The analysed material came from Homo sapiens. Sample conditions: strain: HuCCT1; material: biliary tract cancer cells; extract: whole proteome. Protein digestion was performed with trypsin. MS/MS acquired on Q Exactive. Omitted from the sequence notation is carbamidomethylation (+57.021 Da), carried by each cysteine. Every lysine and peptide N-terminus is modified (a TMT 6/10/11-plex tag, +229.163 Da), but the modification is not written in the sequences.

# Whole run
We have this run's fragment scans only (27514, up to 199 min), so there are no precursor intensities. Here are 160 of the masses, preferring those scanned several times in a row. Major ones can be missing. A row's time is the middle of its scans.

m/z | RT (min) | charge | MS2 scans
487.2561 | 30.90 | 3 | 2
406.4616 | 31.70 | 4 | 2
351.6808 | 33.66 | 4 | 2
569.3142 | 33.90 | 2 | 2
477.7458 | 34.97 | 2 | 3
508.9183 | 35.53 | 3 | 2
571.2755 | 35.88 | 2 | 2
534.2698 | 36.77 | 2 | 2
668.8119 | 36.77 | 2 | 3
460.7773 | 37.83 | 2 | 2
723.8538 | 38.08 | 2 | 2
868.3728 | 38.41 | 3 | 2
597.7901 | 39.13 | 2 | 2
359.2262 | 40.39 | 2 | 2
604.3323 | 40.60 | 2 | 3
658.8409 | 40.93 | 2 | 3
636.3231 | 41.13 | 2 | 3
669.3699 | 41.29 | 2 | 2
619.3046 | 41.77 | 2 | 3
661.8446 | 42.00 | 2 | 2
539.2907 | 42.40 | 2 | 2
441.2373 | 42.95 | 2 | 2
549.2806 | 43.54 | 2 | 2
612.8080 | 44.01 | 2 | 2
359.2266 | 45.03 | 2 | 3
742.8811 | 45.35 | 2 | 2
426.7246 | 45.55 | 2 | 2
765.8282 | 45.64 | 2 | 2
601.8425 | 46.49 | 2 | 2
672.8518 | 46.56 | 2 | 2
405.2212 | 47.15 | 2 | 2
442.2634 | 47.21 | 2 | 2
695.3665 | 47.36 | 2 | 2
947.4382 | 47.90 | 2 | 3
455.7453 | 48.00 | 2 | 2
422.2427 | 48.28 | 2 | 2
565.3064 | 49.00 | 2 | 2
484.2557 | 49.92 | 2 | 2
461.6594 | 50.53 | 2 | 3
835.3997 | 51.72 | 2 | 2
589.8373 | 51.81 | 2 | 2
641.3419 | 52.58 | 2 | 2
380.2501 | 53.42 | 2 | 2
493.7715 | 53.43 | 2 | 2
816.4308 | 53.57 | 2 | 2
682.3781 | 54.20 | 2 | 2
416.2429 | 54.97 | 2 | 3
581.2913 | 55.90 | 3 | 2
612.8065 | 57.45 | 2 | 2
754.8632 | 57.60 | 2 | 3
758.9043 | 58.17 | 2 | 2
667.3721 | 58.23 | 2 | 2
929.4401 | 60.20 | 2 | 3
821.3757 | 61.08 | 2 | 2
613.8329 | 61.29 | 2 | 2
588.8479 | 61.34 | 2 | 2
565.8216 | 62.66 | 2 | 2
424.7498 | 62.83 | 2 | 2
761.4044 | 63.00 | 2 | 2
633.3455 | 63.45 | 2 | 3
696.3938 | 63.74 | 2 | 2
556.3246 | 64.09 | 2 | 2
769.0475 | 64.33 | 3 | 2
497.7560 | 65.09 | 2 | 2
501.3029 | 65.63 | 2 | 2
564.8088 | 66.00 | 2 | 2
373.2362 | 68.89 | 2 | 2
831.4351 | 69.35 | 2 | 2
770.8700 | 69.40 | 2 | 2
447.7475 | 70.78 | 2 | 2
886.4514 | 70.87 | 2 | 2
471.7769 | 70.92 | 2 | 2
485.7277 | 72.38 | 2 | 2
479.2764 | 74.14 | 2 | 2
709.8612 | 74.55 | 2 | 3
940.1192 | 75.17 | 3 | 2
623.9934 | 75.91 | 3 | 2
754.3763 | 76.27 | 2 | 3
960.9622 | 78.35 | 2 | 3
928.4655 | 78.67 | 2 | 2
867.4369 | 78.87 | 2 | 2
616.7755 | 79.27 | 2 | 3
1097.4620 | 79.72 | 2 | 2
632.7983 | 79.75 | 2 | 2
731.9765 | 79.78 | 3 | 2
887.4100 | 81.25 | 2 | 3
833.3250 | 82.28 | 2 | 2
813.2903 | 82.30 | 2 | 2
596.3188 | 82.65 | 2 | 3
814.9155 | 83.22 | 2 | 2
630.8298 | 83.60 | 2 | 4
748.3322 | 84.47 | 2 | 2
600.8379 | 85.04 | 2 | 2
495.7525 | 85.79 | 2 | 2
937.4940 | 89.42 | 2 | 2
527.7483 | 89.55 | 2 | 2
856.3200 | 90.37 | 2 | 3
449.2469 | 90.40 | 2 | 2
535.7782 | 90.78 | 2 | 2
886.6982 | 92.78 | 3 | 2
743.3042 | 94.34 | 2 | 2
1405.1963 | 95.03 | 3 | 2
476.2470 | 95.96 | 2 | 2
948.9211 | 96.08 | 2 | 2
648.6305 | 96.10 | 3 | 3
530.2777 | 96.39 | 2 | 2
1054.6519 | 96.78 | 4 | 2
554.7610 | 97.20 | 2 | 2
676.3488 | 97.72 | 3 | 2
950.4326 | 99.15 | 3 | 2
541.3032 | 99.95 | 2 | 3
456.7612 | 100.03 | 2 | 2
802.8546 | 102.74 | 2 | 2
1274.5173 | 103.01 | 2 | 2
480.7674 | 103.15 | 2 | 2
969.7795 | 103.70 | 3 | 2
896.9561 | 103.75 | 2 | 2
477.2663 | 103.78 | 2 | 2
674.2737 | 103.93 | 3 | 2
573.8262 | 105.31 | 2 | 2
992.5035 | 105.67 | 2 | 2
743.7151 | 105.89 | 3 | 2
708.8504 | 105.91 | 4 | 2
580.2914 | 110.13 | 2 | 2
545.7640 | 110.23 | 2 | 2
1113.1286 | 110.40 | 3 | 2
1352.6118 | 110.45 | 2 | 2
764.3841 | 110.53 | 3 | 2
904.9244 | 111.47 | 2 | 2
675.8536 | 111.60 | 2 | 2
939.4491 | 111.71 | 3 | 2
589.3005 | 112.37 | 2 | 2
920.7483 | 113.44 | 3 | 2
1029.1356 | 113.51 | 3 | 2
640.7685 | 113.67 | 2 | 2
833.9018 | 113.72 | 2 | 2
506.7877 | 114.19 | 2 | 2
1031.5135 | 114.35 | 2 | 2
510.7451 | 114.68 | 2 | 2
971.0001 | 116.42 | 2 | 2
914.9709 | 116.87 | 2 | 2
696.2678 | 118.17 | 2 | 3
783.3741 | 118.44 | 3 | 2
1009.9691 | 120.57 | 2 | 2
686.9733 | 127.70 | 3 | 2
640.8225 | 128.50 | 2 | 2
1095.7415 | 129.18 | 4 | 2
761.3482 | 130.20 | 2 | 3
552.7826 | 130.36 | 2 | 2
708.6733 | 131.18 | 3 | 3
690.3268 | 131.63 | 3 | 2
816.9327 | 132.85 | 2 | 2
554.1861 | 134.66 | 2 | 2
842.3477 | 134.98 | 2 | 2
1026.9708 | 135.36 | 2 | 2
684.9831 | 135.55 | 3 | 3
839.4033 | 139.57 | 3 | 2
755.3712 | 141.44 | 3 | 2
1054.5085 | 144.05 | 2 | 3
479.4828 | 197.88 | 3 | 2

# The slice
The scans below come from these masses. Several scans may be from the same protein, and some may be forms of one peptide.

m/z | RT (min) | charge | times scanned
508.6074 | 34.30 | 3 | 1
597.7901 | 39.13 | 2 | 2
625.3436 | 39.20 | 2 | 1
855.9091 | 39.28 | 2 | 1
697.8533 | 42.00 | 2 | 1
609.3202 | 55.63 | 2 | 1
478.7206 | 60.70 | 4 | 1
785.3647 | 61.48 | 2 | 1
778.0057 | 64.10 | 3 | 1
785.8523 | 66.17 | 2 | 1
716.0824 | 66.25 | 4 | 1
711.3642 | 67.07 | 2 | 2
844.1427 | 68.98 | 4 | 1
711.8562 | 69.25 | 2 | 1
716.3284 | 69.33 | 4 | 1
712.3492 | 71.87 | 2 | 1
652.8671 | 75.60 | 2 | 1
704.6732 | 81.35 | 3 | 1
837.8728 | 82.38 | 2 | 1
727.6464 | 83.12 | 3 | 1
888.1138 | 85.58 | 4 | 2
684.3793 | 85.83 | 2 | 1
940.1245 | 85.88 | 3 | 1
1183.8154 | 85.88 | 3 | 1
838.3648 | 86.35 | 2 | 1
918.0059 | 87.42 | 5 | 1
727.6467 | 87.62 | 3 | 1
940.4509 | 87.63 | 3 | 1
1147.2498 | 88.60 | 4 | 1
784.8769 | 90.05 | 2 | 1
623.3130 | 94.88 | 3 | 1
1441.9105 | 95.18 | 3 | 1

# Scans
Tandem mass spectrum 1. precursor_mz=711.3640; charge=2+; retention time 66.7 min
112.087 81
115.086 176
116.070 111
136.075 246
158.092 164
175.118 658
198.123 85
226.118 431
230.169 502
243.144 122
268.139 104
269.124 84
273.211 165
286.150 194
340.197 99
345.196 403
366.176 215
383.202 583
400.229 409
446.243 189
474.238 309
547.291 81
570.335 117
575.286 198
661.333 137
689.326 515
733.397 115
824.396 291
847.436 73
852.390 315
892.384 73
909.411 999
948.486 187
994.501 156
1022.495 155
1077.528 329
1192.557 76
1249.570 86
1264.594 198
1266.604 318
Sequence: DETNYGIPQR
Confidence: 0.99
Competing matches: none in contention
Protein: Small ribosomal subunit protein RACK1 (RACK1, P63244)
Fragment matches: 112.087 is immonium R-NH3, 136.075 is immonium Y, 158.092 is y1-NH3, 175.118 is y1, 198.123 is internal PQ-CO, 226.118 is internal PQ, 230.169 is whole tag, 286.150 is y2-NH3, 345.196 is b1, 383.202 is y3-NH3, 400.229 is y3, 446.243 is a2, 474.238 is b2, 547.291 is a3, 570.335 is y5, 575.286 is b3, 661.333 is a4, 689.326 is b4, 733.397 is y6, 824.396 is a5, 847.436 is y7, 852.390 is b5, 892.384 is b6-NH3, 909.411 is b6, 948.486 is y8, 994.501 is a7, 1022.495 is b7, 1077.528 is y9

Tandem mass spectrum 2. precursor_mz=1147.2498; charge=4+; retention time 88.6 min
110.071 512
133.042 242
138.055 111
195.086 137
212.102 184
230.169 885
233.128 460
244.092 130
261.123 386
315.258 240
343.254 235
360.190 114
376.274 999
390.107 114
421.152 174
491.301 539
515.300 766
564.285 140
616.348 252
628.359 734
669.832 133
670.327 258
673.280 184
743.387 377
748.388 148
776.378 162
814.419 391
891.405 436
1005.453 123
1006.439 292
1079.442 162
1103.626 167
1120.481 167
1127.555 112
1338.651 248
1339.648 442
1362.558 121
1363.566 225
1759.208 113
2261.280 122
Sequence: IGDTCDNN[Deamidated]QDIDEDGHQNNLDNCPYVPN[Deamidated]ANQADHDK
Confidence: 0.30
Competing matches: IGDTCDN[Deamidated]NQDIDEDGHQNNLDNCPYVPN[Deamidated]ANQADHDK 0.15; IGDTCDNN[Deamidated]QDIDEDGHQNNLDN[Deamidated]CPYVPNANQADHDK 0.10; IGDTCDNN[Deamidated]QDIDEDGHQNN[Deamidated]LDNCPYVPNANQADHDK 0.05; anything else 0.40
Protein: Thrombospondin-1 (THBS1, P07996), if the peptide is right
Fragment matches (first sequence): 110.071 is immonium H, 133.042 is immonium C(cam), 195.086 is internal GH, 230.169 is whole tag, 233.128 is internal PY-CO, 244.092 is internal N[Deamidated]Q, 261.123 is internal PY, 315.258 is a1, 343.254 is b1, 360.190 is internal PYV, 376.274 is y1, 390.107 is internal CDN, 421.152 is internal CPY, 491.301 is y2, 515.300 is b3, 564.285 is y8 2+, 616.348 is b4, 628.359 is y3, 670.327 is y10 2+, 743.387 is y4, 748.388 is a5, 776.378 is b5, 814.419 is y5, 891.405 is b6, 1005.453 is b7, 1079.442 is b17 2+, 1120.481 is b8, 1127.555 is y8, 1339.648 is y10, 1363.566 is b10

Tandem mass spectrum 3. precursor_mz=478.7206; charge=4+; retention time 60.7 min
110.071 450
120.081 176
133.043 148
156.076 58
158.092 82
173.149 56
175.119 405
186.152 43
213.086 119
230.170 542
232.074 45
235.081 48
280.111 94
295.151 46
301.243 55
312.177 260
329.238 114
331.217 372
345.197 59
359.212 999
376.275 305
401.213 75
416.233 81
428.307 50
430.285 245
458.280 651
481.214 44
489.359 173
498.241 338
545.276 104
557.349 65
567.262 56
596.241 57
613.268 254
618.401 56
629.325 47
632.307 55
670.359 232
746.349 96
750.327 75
Sequence: EVPDACFNHN[Deamidated]GEHR
Confidence: 0.99
Competing matches: none in contention
Protein: Thrombospondin-1 (THBS1, P07996)
Fragment matches: 110.071 is immonium H, 120.081 is immonium F, 133.043 is immonium C(cam), 158.092 is y1-NH3, 175.119 is y1, 213.086 is internal PD, 230.170 is whole tag, 232.074 is internal AC, 295.151 is y2-NH3, 312.177 is y2, 331.217 is a1, 359.212 is b1, 430.285 is a2, 458.280 is b2, 481.214 is y4-NH3, 498.241 is y4, 596.241 is y5-NH3, 613.268 is y5, 670.359 is b4, 750.327 is y6

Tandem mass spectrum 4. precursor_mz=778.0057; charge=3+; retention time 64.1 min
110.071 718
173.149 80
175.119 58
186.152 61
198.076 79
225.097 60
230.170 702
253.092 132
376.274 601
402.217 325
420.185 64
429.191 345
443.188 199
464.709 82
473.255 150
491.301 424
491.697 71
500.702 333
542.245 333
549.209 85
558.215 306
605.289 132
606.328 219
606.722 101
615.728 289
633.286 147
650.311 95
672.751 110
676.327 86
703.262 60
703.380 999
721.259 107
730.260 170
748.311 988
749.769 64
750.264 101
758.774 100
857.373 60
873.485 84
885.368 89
Sequence: GDACDHDDDNDGIPDDK
Confidence: 0.99
Competing matches: none in contention
Protein: Thrombospondin-1 (THBS1, P07996)
Fragment matches: 110.071 is immonium H, 225.097 is internal DH-CO, 230.170 is whole tag, 253.092 is internal DH, 376.274 is y1, 402.217 is b2, 443.188 is b6 2+, 473.255 is b3, 491.301 is y2, 491.697 is b7-H2O 2+, 500.702 is b7 2+, 549.209 is b8-H2O 2+, 558.215 is b8 2+, 605.289 is a4, 606.328 is y3, 606.722 is b9-H2O 2+, 615.728 is b9 2+, 633.286 is b4, 672.751 is b10 2+, 703.380 is y4, 721.259 is b11-H2O 2+, 730.260 is b11 2+, 748.311 is b5, 749.769 is b12-H2O 2+, 750.264 is b12-NH3 2+, 758.774 is b12 2+, 857.373 is a6, 873.485 is y6, 885.368 is b6

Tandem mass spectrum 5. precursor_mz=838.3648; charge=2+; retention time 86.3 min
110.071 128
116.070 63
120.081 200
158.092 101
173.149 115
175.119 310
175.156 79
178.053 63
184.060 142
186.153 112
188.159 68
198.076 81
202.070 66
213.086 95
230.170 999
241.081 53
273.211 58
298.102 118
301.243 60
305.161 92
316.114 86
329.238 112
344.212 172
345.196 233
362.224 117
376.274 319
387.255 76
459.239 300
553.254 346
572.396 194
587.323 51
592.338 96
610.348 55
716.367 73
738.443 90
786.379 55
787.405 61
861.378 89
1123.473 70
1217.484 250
Sequence: NN[Deamidated]SGEEFDCAFR
Confidence: 0.60
Competing matches: N[Deamidated]NSGEEFDCAFR 0.20; anything else 0.20
Protein: RNA cytosine C(5)-methyltransferase NSUN2 (NSUN2, Q08J23), if the peptide is right
Fragment matches (first sequence): 120.081 is immonium F, 158.092 is y1-NH3, 175.119 is y1, 230.170 is whole tag, 298.102 is internal GEE-H2O, 305.161 is y2-NH3, 316.114 is internal GEE, 344.212 is b1, 459.239 is b2, 553.254 is y4, 861.378 is b6, 1123.473 is b8, 1217.484 is y10

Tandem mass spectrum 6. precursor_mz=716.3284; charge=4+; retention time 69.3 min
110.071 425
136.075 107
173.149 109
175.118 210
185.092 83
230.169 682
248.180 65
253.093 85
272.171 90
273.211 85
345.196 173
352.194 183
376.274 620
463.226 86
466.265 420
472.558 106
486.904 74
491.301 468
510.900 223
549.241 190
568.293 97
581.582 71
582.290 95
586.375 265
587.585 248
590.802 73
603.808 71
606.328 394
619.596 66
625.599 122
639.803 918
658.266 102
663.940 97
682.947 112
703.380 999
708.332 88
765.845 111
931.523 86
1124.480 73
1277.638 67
Sequence: unknown

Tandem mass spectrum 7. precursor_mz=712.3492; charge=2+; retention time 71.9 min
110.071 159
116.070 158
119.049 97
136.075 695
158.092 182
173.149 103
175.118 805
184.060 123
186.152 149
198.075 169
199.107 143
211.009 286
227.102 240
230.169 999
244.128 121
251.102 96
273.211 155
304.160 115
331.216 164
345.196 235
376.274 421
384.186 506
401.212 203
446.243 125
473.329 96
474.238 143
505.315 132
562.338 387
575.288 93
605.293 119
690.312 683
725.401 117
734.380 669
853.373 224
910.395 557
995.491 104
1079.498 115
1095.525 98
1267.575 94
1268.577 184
Relative to scan 1, the neutral mass is about 1.97 Da heavier. Shared peaks include scan 1's b1, b2, b3 and y1. Moved by the same mass: that scan's y9 to 1079.498.
Sequence: DETN[Deamidated]YGIPQ[Deamidated]R
Confidence: 0.99
Competing matches: none in contention
Protein: Small ribosomal subunit protein RACK1 (RACK1, P63244)
Fragment matches: 136.075 is immonium Y, 158.092 is y1-NH3, 175.118 is y1, 199.107 is internal PQ[Deamidated]-CO, 227.102 is internal PQ[Deamidated], 230.169 is whole tag, 304.160 is y2, 345.196 is b1, 384.186 is y3-NH3, 401.212 is y3, 446.243 is a2, 474.238 is b2, 575.288 is b3, 690.312 is b4, 734.380 is y6, 853.373 is b5, 910.395 is b6, 1079.498 is y9

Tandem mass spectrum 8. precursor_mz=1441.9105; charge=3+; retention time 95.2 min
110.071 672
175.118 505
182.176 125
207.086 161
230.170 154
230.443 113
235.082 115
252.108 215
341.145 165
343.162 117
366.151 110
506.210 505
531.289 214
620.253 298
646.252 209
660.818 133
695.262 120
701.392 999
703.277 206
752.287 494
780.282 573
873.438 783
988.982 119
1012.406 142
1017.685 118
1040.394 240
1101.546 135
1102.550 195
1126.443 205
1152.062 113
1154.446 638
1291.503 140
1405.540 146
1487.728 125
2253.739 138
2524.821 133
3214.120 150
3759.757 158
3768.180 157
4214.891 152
Sequence: CDN[Deamidated]CPYNHNPDQADTDNN[Deamidated]GEGDACAADIDGDGILNER
Confidence: 0.35
Competing matches: CDN[Deamidated]CPYNHNPDQADTDN[Deamidated]NGEGDACAADIDGDGILNER 0.10; CDN[Deamidated]CPYNHNPDQ[Deamidated]ADTDNNGEGDACAADIDGDGILNER 0.05; anything else 0.50
Protein: Thrombospondin-1 (THBS1, P07996), if the peptide is right
Fragment matches (first sequence): 110.071 is immonium H, 175.118 is y1, 230.170 is whole tag, 252.108 is internal NH, 341.145 is internal PDQ, 343.162 is internal GDGI, 366.151 is internal NHN, 531.289 is y4, 620.253 is b3, 646.252 is b8 2+, 701.392 is y6, 703.277 is b9 2+, 752.287 is a4, 780.282 is b4, 873.438 is y8, 1012.406 is a6, 1040.394 is b6, 1101.546 is y10, 1126.443 is a7, 1154.446 is b7, 1291.503 is b8, 1405.540 is b9

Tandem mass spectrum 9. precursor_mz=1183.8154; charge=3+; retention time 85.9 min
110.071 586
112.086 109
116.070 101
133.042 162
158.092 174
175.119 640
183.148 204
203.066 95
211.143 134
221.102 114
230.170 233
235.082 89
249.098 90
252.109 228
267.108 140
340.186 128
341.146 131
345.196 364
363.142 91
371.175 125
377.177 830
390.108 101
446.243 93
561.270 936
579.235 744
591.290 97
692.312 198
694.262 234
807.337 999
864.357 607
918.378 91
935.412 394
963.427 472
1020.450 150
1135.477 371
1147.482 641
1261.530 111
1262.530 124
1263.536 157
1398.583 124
Sequence: DTDMDGVGDQCDNCPLEHNPDQLDSDSDR
Confidence: 0.98
Competing matches: none in contention
Protein: Thrombospondin-1 (THBS1, P07996)
Fragment matches: 110.071 is immonium H, 112.086 is immonium R-NH3, 133.042 is immonium C(cam), 158.092 is y1-NH3, 175.119 is y1, 183.148 is internal PL-CO, 203.066 is internal DS, 211.143 is internal PL, 230.170 is whole tag, 249.098 is internal EH-H2O, 252.109 is internal HN, 267.108 is internal EH, 340.186 is internal PLE, 341.146 is internal PDQ, 345.196 is b1, 371.175 is internal CPL, 377.177 is y3, 390.108 is internal CDN, 446.243 is b2, 561.270 is b3, 579.235 is y5, 591.290 is internal PLEHN, 692.312 is b4, 694.262 is y6, 807.337 is b5, 864.357 is b6, 918.378 is y8-NH3, 935.412 is y8, 963.427 is b7, 1020.450 is b8, 1135.477 is b9, 1147.482 is y10, 1261.530 is y11, 1262.530 is y11 isotope, 1263.536 is b10, 1398.583 is y12

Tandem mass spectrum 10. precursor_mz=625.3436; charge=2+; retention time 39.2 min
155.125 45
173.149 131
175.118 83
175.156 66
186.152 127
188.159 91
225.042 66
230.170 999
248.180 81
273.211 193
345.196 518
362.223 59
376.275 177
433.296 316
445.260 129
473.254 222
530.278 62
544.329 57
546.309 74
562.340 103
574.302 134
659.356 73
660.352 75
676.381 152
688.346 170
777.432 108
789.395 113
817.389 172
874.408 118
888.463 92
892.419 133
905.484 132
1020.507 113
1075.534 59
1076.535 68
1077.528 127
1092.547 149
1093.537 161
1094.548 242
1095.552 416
Sequence: DQTNEGK
Confidence: 0.99
Competing matches: none in contention
Protein: Supervillin (SVIL, O95425)
Fragment matches: 230.170 is whole tag, 345.196 is b1, 376.275 is y1, 433.296 is y2, 445.260 is a2, 473.254 is b2, 544.329 is y3-H2O, 546.309 is a3, 562.340 is y3, 574.302 is b3, 659.356 is y4-NH3, 660.352 is a4, 676.381 is y4, 688.346 is b4, 777.432 is y5, 789.395 is a5, 817.389 is b5, 874.408 is b6, 888.463 is y6-NH3, 905.484 is y6

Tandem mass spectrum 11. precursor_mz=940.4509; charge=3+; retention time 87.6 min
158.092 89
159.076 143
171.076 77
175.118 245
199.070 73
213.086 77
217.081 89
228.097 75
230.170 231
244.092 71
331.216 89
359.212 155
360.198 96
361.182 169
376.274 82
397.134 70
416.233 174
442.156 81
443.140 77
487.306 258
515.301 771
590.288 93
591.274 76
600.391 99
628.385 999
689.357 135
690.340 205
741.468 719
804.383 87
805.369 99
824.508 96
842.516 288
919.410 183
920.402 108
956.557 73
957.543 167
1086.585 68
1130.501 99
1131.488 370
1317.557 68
Sequence: EGVILTN[Deamidated]ESAASTGQPDN[Deamidated]DVTEGQR
Confidence: 0.40
Competing matches: EGVILTN[Deamidated]ESAASTGQPDNDVTEGQ[Deamidated]R 0.40; EGVILTNESAASTGQ[Deamidated]PDN[Deamidated]DVTEGQR 0.10; EGVILTNESAASTGQ[Deamidated]PDNDVTEGQ[Deamidated]R 0.10
Protein: RNA cytosine C(5)-methyltransferase NSUN2 (NSUN2, Q08J23)
Fragment matches (first sequence): 158.092 is y1-NH3, 159.076 is internal SA, 175.118 is y1, 199.070 is internal TN[Deamidated]-H2O, 213.086 is internal PD, 217.081 is internal TN[Deamidated], 230.170 is whole tag, 331.216 is a1, 359.212 is b1, 360.198 is y3, 416.233 is b2, 443.140 is internal PDN[Deamidated]D, 487.306 is a3, 515.301 is b3, 590.288 is y5, 600.391 is a4, 628.385 is b4, 689.357 is y6, 741.468 is b5, 804.383 is y7, 824.508 is b6-H2O, 842.516 is b6, 919.410 is y8, 957.543 is b7, 1086.585 is b8, 1131.488 is y10

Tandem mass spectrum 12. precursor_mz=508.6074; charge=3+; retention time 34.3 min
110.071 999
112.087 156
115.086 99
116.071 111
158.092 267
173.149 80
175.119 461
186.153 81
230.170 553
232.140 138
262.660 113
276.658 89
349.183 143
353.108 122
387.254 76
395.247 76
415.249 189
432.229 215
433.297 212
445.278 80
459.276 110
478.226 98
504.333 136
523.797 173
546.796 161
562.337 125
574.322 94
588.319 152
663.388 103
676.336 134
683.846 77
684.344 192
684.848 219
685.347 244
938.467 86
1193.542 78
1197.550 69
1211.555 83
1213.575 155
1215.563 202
Sequence: SDKQEESSR
Confidence: 0.99
Competing matches: none in contention
Protein: Supervillin (SVIL, O95425)
Fragment matches: 112.087 is immonium R-NH3, 158.092 is y1-NH3, 175.119 is y1, 230.170 is whole tag, 349.183 is y3, 395.247 is b3 2+, 432.229 is b2, 459.276 is b4 2+, 478.226 is y4, 523.797 is b5 2+, 546.796 is y7 2+, 588.319 is b6 2+

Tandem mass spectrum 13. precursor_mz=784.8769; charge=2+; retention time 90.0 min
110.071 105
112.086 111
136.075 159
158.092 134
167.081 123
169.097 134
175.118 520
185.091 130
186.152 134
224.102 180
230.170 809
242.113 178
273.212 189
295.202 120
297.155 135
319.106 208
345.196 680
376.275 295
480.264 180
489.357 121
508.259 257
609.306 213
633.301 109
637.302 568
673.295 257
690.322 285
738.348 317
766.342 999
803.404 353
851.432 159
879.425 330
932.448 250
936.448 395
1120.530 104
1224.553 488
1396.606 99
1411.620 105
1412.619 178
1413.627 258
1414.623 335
Sequence: no peptide assigned

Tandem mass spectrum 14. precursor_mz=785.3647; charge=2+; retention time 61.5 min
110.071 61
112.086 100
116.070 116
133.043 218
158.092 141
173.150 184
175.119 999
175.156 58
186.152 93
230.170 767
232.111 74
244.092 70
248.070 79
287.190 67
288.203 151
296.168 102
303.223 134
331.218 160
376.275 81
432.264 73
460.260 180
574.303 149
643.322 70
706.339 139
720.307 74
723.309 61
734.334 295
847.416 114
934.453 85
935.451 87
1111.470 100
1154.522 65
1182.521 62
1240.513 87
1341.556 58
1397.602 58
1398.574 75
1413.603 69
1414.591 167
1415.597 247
Sequence: TENCLSSCVDR
Confidence: 0.99
Competing matches: none in contention
Protein: Mitochondrial import inner membrane translocase subunit Tim8 B (TIMM8B, Q9Y5J9)
Fragment matches: 112.086 is immonium R-NH3, 133.043 is immonium C(cam), 158.092 is y1-NH3, 175.119 is y1, 230.170 is whole tag, 244.092 is internal EN, 248.070 is internal SC, 303.223 is a1, 331.218 is b1, 432.264 is a2, 460.260 is b2, 574.303 is b3, 706.339 is a4, 723.309 is y6, 734.334 is b4, 847.416 is b5, 934.453 is b6, 935.451 is b6 isotope

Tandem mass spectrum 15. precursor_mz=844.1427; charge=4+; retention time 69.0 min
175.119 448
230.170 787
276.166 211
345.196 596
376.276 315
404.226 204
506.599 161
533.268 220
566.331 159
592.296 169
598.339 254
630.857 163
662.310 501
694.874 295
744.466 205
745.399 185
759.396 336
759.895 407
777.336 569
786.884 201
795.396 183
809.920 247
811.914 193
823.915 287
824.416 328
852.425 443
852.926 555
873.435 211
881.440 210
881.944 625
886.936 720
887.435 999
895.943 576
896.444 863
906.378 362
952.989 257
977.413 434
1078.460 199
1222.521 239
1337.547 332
Sequence: KREEEEEEEGSIMN[Deamidated]GSTAEDEEQTR picked at isotope +2
Confidence: 0.90
Competing matches: none in contention
Protein: Nexilin (NEXN, Q0ZGT2)
Fragment matches: 175.119 is y1, 230.170 is whole tag, 276.166 is y2, 404.226 is y3, 506.599 is b8 3+, 533.268 is y4, 662.310 is y5, 694.874 is b7 2+, 759.396 is b8 2+, 759.895 is b8 2+ isotope, 777.336 is y6, 823.915 is b9 2+, 824.416 is b9 2+ isotope, 852.425 is b10 2+, 852.926 is b10 2+ isotope, 886.936 is b11-H2O 2+, 887.435 is b11-NH3 2+, 895.943 is b11 2+, 896.444 is b11 2+ isotope, 906.378 is y7, 977.413 is y8, 1078.460 is y9, 1222.521 is y11, 1337.547 is y12

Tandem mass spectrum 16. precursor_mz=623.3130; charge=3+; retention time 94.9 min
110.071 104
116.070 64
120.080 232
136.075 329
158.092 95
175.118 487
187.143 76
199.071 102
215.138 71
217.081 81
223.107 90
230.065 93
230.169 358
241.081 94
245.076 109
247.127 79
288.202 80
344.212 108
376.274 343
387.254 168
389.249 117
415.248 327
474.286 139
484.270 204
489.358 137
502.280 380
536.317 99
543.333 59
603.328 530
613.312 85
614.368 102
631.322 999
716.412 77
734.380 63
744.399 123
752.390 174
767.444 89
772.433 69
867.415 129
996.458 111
Sequence: GGASELQEDESFTLR
Confidence: 0.99
Competing matches: none in contention
Protein: LLGL scribble cell polarity complex component 2 (LLGL2, Q6P1M3)
Fragment matches: 120.080 is immonium F, 158.092 is y1-NH3, 175.118 is y1, 187.143 is internal TL-CO, 199.071 is internal SE-H2O, 215.138 is internal TL, 217.081 is internal SE, 230.169 is whole tag, 245.076 is internal ED, 288.202 is y2, 344.212 is b2, 387.254 is a3, 389.249 is y3, 415.248 is b3, 474.286 is a4, 484.270 is b4-H2O, 502.280 is b4, 536.317 is y4, 603.328 is a5, 613.312 is b5-H2O, 631.322 is b5, 716.412 is a6, 734.380 is y6-H2O, 744.399 is b6, 752.390 is y6, 867.415 is y7, 996.458 is y8

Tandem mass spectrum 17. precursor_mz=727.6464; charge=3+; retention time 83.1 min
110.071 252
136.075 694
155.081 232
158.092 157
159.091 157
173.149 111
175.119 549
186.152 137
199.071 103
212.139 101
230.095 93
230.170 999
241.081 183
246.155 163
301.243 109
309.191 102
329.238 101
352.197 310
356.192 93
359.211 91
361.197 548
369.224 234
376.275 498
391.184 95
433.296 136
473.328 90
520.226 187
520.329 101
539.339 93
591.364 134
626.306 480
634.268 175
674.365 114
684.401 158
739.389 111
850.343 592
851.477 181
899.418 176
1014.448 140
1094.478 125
Sequence: CEN[Deamidated]TDPGYN[Deamidated]CLPCPPR
Confidence: 0.50
Competing matches: anything else 0.50
Protein: Thrombospondin-1 (THBS1, P07996), if the peptide is right
Fragment matches: 136.075 is immonium Y, 158.092 is y1-NH3, 175.119 is y1, 230.170 is whole tag, 352.197 is y3-NH3, 369.224 is y3, 626.306 is y5, 634.268 is b3, 739.389 is y6, 850.343 is b5, 899.418 is y7, 1014.448 is y8

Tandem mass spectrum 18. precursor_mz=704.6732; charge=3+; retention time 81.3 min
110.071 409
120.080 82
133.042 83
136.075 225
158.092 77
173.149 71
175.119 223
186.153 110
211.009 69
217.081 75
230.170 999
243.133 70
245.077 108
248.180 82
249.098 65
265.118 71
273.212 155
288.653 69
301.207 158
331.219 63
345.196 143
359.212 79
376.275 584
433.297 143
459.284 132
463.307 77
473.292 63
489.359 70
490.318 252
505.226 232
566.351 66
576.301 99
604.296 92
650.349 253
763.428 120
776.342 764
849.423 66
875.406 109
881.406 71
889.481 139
Sequence: DCVGDVTEN[Deamidated]Q[Deamidated]ICNK
Confidence: 0.50
Competing matches: DCVGDVTEN[Deamidated]QICNK picked at isotope +1 0.40; DCVGDVTENQ[Deamidated]ICNK picked at isotope +1 0.10
Protein: Thrombospondin-1 (THBS1, P07996)
Fragment matches (first sequence): 133.042 is immonium C(cam), 230.170 is whole tag, 345.196 is b1, 376.275 is y1, 473.292 is y2-NH3, 490.318 is y2, 505.226 is b2, 576.301 is a3, 604.296 is b3, 650.349 is y3, 763.428 is y4, 776.342 is b5, 875.406 is b6

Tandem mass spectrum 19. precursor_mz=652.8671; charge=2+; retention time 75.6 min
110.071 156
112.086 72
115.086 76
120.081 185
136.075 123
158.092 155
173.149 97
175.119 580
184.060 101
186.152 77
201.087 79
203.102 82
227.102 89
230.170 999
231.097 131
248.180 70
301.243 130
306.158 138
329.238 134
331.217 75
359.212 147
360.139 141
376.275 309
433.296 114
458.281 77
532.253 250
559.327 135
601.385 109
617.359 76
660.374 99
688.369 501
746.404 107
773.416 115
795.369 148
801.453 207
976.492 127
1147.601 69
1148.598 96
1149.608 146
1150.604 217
Sequence: VTQ[Deamidated]EIVTER
Confidence: 0.98
Competing matches: none in contention
Protein: Desmoglein-2 (DSG2, Q14126)
Fragment matches: 112.086 is immonium R-NH3, 158.092 is y1-NH3, 175.119 is y1, 230.170 is whole tag, 301.243 is a1, 329.238 is b1, 360.139 is internal TQ[Deamidated]E, 559.327 is b3, 617.359 is y5, 660.374 is a4, 688.369 is b4, 746.404 is y6, 801.453 is b5, 976.492 is y8

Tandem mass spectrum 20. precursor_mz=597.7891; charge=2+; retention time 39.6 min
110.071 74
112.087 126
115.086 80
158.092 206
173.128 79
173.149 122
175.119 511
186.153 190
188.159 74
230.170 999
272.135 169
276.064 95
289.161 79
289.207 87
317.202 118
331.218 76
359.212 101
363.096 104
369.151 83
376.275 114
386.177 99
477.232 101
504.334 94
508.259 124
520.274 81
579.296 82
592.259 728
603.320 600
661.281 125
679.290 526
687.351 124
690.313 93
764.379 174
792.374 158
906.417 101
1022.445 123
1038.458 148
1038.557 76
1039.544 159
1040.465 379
Sequence: SCDSLNNR
Confidence: 0.99
Competing matches: none in contention
Protein: Thrombospondin-1 (THBS1, P07996)
Fragment matches: 112.087 is immonium R-NH3, 158.092 is y1-NH3, 175.119 is y1, 230.170 is whole tag, 272.135 is y2-NH3, 276.064 is internal CD, 289.161 is y2, 289.207 is a1, 317.202 is b1, 363.096 is internal CDS, 386.177 is y3-NH3, 477.232 is b2, 592.259 is b3, 603.320 is y5, 661.281 is b4-H2O, 679.290 is b4, 764.379 is a5, 792.374 is b5, 906.417 is b6

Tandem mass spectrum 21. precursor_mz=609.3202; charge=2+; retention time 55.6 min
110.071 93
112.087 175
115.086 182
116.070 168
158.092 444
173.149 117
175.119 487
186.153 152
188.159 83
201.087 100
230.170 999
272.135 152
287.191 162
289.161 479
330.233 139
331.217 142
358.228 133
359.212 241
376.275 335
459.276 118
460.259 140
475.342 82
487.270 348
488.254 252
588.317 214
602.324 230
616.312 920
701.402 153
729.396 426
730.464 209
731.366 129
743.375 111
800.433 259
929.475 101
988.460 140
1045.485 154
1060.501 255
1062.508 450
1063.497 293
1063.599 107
Sequence: GAEQ[Deamidated]LAEGGR
Confidence: 0.99
Competing matches: none in contention
Protein: RNA cytosine C(5)-methyltransferase NSUN2 (NSUN2, Q08J23)
Fragment matches: 112.087 is immonium R-NH3, 158.092 is y1-NH3, 175.119 is y1, 201.087 is internal AE, 230.170 is whole tag, 272.135 is y3-NH3, 287.191 is b1, 289.161 is y3, 330.233 is a2, 358.228 is b2, 459.276 is a3, 487.270 is b3, 588.317 is a4, 602.324 is y6, 616.312 is b4, 701.402 is a5, 729.396 is b5, 731.366 is y7, 800.433 is b6, 929.475 is b7

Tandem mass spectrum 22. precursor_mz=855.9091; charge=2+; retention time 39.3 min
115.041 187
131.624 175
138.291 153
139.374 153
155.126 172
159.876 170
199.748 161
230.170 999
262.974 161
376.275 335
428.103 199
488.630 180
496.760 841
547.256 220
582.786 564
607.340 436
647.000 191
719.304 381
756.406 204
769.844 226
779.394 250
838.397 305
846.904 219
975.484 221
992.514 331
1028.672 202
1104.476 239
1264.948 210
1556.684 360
Sequence: DSDGDGRGDACK
Confidence: 0.90
Competing matches: none in contention
Protein: Thrombospondin-1 (THBS1, P07996)
Fragment matches: 230.170 is whole tag, 376.275 is y1, 496.760 is y7 2+, 547.256 is b3, 582.786 is y9 2+, 607.340 is y3, 719.304 is b5, 779.394 is y5, 846.904 is p-H2O 2+, 975.484 is y7-NH3, 992.514 is y7, 1104.476 is b9

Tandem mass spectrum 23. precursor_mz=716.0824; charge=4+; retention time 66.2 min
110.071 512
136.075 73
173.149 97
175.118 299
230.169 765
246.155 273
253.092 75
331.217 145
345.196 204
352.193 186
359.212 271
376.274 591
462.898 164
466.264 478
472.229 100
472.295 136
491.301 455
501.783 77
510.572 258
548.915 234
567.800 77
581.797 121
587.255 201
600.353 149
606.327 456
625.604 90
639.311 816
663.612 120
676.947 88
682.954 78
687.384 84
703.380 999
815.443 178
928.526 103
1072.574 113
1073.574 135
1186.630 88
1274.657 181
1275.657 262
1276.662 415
Compared with scan 4, this peptide measures about 529.31 Da heavier. The peaks in common include that scan's y1, y2, y3 and y4.
Sequence: DGKGDACDHDDDNDGIPDDK
Confidence: 0.99
Competing matches: none in contention
Protein: Thrombospondin-1 (THBS1, P07996)
Fragment matches: 110.071 is immonium H, 230.169 is whole tag, 246.155 is y2 2+, 253.092 is internal DH, 345.196 is b1, 352.193 is y4 2+, 376.274 is y1, 466.264 is b5 2+, 472.229 is b9 3+, 491.301 is y2, 501.783 is b6 2+, 510.572 is b10 3+, 548.915 is b11 3+, 581.797 is b7 2+, 587.255 is b12 3+, 606.327 is y3, 639.311 is b8 2+, 663.612 is b14 3+, 703.380 is y4

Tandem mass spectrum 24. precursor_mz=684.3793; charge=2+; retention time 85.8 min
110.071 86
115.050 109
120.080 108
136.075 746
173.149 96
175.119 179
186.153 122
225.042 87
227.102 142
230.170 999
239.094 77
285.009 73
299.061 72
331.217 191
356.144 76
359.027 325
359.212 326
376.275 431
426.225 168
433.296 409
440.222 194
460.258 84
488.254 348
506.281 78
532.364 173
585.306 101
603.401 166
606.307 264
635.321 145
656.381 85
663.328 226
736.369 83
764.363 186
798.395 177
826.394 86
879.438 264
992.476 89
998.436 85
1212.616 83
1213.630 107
Sequence: EFEQ[Deamidated]IDK
Confidence: 0.99
Competing matches: none in contention
Protein: Tyrosine-protein phosphatase non-receptor type 1 (PTPN1, P18031)
Fragment matches: 120.080 is immonium F, 230.170 is whole tag, 331.217 is a1, 359.212 is b1, 376.275 is y1, 506.281 is b2, 635.321 is b3, 736.369 is a4, 764.363 is b4, 992.476 is b6

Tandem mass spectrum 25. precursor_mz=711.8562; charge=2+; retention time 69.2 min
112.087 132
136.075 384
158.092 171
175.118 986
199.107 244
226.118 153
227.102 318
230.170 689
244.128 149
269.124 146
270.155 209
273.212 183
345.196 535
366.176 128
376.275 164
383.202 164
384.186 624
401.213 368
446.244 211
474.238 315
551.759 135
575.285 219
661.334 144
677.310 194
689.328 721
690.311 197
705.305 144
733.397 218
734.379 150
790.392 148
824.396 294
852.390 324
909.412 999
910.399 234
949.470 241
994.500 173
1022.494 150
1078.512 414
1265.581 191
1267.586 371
Compared with scan 7, the neutral mass is about 0.99 Da lighter. Shared peaks include scan 7's b1, b2, b3, y1, y3 and y6. Shifted by that mass: that scan's b4 to 689.328, b5 to 852.390, b6 to 909.412, y9 to 1078.512.
Sequence: DETNYGIPQ[Deamidated]R
Confidence: 0.98
Competing matches: none in contention
Protein: Small ribosomal subunit protein RACK1 (RACK1, P63244)
Fragment matches: 112.087 is immonium R-NH3, 136.075 is immonium Y, 158.092 is y1-NH3, 175.118 is y1, 199.107 is internal PQ[Deamidated]-CO, 227.102 is internal PQ[Deamidated], 230.170 is whole tag, 345.196 is b1, 383.202 is y3-H2O, 384.186 is y3-NH3, 401.213 is y3, 446.244 is a2, 474.238 is b2, 575.285 is b3, 661.334 is a4, 689.328 is b4, 734.379 is y6, 824.396 is a5, 852.390 is b5, 909.412 is b6, 949.470 is y8, 994.500 is a7, 1022.494 is b7, 1078.512 is y9

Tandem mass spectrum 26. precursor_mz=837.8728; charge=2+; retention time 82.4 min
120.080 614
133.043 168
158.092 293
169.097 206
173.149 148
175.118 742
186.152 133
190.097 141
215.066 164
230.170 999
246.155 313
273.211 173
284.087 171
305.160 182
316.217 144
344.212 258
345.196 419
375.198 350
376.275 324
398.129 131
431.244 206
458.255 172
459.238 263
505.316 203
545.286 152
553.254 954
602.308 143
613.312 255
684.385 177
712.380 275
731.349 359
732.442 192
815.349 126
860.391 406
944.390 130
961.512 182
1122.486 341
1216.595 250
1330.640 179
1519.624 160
Sequence: NNSGEEFDCAFR
Confidence: 0.99
Competing matches: none in contention
Protein: RNA cytosine C(5)-methyltransferase NSUN2 (NSUN2, Q08J23)
Fragment matches: 120.080 is immonium F, 133.043 is immonium C(cam), 158.092 is y1-NH3, 175.118 is y1, 230.170 is whole tag, 305.160 is y2-NH3, 316.217 is a1, 344.212 is b1, 458.255 is b2, 545.286 is b3, 553.254 is y4, 602.308 is b4, 731.349 is b5, 815.349 is y6, 860.391 is b6, 944.390 is y7, 1122.486 is b8

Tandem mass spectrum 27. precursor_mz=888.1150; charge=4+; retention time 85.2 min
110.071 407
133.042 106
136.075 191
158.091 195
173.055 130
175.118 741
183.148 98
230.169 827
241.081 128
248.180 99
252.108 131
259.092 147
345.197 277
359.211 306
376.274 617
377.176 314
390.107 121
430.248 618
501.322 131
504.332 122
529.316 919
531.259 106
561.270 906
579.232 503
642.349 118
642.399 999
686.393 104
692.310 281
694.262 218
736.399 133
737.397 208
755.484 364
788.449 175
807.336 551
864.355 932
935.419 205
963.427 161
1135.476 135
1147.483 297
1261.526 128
The same neutral mass as scan 9, at another charge. Recurring here: scan 9's b7, b9, y1, y3, y5, y6, y10 and y11.
Sequence: DTDMDGVGDQCDNCPLEHNPDQLDSDSDR
Confidence: 0.99
Competing matches: none in contention
Protein: Thrombospondin-1 (THBS1, P07996)
Fragment matches: 110.071 is immonium H, 133.042 is immonium C(cam), 158.091 is y1-NH3, 173.055 is internal DG, 175.118 is y1, 230.169 is whole tag, 252.108 is internal HN, 345.197 is b1, 377.176 is y3, 390.107 is internal CDN, 561.270 is b3, 579.232 is y5, 692.310 is b4, 694.262 is y6, 807.336 is b5, 864.355 is b6, 963.427 is b7, 1135.476 is b9, 1147.483 is y10, 1261.526 is y11

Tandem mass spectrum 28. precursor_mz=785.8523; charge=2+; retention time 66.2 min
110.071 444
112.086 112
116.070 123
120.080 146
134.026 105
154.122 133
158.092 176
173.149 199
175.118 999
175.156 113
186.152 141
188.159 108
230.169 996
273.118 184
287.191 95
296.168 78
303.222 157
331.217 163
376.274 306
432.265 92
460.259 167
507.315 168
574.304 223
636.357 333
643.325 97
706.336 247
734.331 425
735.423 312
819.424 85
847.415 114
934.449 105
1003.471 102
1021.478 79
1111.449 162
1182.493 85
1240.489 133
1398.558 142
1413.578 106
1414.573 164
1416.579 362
Sequence: none found

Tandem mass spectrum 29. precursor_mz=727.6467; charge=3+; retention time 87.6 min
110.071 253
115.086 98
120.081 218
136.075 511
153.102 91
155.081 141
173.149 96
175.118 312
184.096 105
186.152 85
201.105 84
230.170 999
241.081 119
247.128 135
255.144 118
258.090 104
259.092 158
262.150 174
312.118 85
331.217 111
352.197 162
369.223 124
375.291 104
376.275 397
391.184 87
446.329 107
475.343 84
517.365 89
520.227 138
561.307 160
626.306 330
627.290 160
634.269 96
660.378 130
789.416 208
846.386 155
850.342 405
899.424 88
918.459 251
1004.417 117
Sequence: CEN[Deamidated]TDPGYN[Deamidated]CLPCPPR
Confidence: 0.45
Competing matches: anything else 0.55
Protein: Thrombospondin-1 (THBS1, P07996), if the peptide is right
Fragment matches: 136.075 is immonium Y, 175.118 is y1, 230.170 is whole tag, 255.144 is y2-NH3, 352.197 is y3-NH3, 369.223 is y3, 626.306 is y5, 634.269 is b3, 850.342 is b5, 899.424 is y7, 1004.417 is b7

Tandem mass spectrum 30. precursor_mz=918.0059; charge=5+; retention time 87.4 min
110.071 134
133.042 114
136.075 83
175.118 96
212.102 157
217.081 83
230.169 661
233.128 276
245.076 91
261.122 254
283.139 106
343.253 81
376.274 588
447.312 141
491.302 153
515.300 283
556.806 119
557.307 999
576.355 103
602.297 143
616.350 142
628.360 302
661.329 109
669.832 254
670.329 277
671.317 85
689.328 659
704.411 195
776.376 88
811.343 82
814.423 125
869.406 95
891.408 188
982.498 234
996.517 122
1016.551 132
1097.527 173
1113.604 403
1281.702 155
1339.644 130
Sequence: IGDTCDNNQDIDEDGHQNNLDNCPYVPN[Deamidated]ANQADHDK picked at isotope +1
Confidence: 0.30
Competing matches: IGDTCDNNQDIDEDGHQNNLDNCPYVPNAN[Deamidated]QADHDK picked at isotope +1 0.25; IGDTCDNNQDIDEDGHQNNLDNCPYVPNANQ[Deamidated]ADHDK picked at isotope +1 0.15; anything else 0.30
Protein: Thrombospondin-1 (THBS1, P07996), if the peptide is right
Fragment matches (first sequence): 110.071 is immonium H, 133.042 is immonium C(cam), 136.075 is immonium Y, 230.169 is whole tag, 343.253 is b1, 376.274 is y1, 491.302 is y2, 515.300 is b3, 616.350 is b4, 628.360 is y3, 661.329 is y10-H2O 2+, 670.329 is y10 2+, 776.376 is b5, 814.423 is y5, 891.408 is b6, 1339.644 is y10

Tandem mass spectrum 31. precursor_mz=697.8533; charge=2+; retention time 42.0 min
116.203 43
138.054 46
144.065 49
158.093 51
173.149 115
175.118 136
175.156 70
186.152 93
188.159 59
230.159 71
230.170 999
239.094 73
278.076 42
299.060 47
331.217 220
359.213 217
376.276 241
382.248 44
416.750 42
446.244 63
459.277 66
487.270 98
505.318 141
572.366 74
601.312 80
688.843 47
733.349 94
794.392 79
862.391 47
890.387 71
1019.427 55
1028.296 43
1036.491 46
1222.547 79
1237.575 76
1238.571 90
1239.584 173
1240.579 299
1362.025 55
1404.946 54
Sequence: EQNCEEK
Confidence: 0.95
Competing matches: none in contention
Protein: RNA-binding region-containing protein 3 (RNPC3, Q96LT9)
Fragment matches: 230.170 is whole tag, 331.217 is a1, 359.213 is b1, 376.276 is y1, 459.277 is a2, 487.270 is b2, 505.318 is y2, 601.312 is b3, 688.843 is p-H2O 2+, 794.392 is y4, 862.391 is a5, 890.387 is b5, 1019.427 is b6, 1036.491 is y6

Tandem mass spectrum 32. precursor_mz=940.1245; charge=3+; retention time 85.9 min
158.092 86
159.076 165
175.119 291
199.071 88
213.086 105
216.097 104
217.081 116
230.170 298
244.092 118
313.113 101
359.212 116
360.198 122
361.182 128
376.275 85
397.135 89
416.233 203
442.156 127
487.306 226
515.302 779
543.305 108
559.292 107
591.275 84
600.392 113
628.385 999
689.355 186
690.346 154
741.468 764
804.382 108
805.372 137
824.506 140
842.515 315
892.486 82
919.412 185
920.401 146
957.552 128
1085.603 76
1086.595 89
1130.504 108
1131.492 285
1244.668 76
Sequence: EGVILTNESAASTGQPDNDVTEGQ[Deamidated]R
Confidence: 0.65
Competing matches: EGVILTNESAASTGQPDN[Deamidated]DVTEGQR 0.30
Protein: RNA cytosine C(5)-methyltransferase NSUN2 (NSUN2, Q08J23)
Fragment matches (first sequence): 158.092 is y1-NH3, 159.076 is internal SA, 175.119 is y1, 199.071 is internal ES-H2O, 213.086 is internal PD, 216.097 is internal TN, 217.081 is internal ES, 230.170 is whole tag, 244.092 is internal NE, 359.212 is b1, 361.182 is y3, 416.233 is b2, 442.156 is internal PDND, 487.306 is a3, 515.302 is b3, 591.275 is y5, 600.392 is a4, 628.385 is b4, 690.346 is y6, 741.468 is b5, 805.372 is y7, 824.506 is b6-H2O, 842.515 is b6, 919.412 is y8, 1085.603 is b8, 1131.492 is y10

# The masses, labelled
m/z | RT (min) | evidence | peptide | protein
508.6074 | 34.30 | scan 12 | SDKQEESSR | SVIL
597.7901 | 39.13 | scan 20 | SCDSLNNR | THBS1
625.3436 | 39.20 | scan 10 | DQTNEGK | SVIL
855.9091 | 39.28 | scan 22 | DSDGDGRGDACK | THBS1
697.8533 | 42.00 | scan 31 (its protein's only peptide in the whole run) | EQNCEEK | RNPC3 (rests on one peptide)
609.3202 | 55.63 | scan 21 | GAEQ[Deamidated]LAEGGR | NSUN2
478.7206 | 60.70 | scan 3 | EVPDACFNHN[Deamidated]GEHR | THBS1
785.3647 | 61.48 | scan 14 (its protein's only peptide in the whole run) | TENCLSSCVDR | TIMM8B (rests on one peptide)
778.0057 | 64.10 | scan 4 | GDACDHDDDNDGIPDDK | THBS1
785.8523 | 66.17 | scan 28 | no label | -
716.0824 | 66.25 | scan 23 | DGKGDACDHDDDNDGIPDDK | THBS1
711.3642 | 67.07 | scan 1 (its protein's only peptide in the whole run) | DETNYGIPQR | RACK1 (rests on one peptide)
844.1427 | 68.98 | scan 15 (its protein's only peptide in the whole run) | KREEEEEEEGSIMN[Deamidated]GSTAEDEEQTR picked at isotope +2 | NEXN (rests on one peptide)
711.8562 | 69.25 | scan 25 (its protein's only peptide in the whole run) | DETNYGIPQ[Deamidated]R | RACK1 (rests on one peptide)
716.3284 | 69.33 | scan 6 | no label | -
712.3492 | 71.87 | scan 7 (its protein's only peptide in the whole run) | DETN[Deamidated]YGIPQ[Deamidated]R | RACK1 (rests on one peptide)
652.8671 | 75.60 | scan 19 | VTQ[Deamidated]EIVTER | DSG2
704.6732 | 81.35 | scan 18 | DCVGDVTEN[Deamidated]Q[Deamidated]ICNK (uncertain) | THBS1
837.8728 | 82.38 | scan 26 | NNSGEEFDCAFR | NSUN2
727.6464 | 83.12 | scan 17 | CEN[Deamidated]TDPGYN[Deamidated]CLPCPPR (uncertain) | THBS1, if the peptide is right
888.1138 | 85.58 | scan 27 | DTDMDGVGDQCDNCPLEHNPDQLDSDSDR | THBS1
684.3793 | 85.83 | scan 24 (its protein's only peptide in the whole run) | EFEQ[Deamidated]IDK | PTPN1 (rests on one peptide)
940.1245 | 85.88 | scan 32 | EGVILTNESAASTGQPDNDVTEGQ[Deamidated]R (site uncertain) | NSUN2
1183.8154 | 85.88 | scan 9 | DTDMDGVGDQCDNCPLEHNPDQLDSDSDR | THBS1
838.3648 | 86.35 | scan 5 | NN[Deamidated]SGEEFDCAFR (uncertain) | NSUN2, if the peptide is right
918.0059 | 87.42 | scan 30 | IGDTCDNNQDIDEDGHQNNLDNCPYVPN[Deamidated]ANQADHDK picked at isotope +1 (only a guess) | THBS1, if the peptide is right
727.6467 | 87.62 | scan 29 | CEN[Deamidated]TDPGYN[Deamidated]CLPCPPR (only a guess) | THBS1, if the peptide is right
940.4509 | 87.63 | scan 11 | EGVILTN[Deamidated]ESAASTGQPDN[Deamidated]DVTEGQR (site uncertain) | NSUN2
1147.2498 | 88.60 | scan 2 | IGDTCDNN[Deamidated]QDIDEDGHQNNLDNCPYVPN[Deamidated]ANQADHDK (only a guess) | THBS1, if the peptide is right
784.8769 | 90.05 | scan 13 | no label | -
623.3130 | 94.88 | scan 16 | GGASELQEDESFTLR | LLGL2
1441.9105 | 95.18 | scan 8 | CDN[Deamidated]CPYNHNPDQADTDNN[Deamidated]GEGDACAADIDGDGILNER (only a guess) | THBS1, if the peptide is right

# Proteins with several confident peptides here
- Scans 3, 4, 9, 18, 20, 22, 23 and 27: 7 peptides of Thrombospondin-1 (THBS1, P07996). These scans cover residues 405-412, 530-543, 594-607, 823-851, 888-907 and 920-931 of its 1170 residues. Scans 2, 8, 17, 29 and 30 may belong here too.
- Scans 10 and 12: 2 peptides of Supervillin (SVIL, O95425). These scans cover residues 153-161 and 794-800 of its 2214 residues.
- Scans 11, 21, 26 and 32: 3 peptides of RNA cytosine C(5)-methyltransferase NSUN2 (NSUN2, Q08J23). These scans cover residues 306-315, 591-602 and 713-737 of its 767 residues. Scan 5 may belong here too.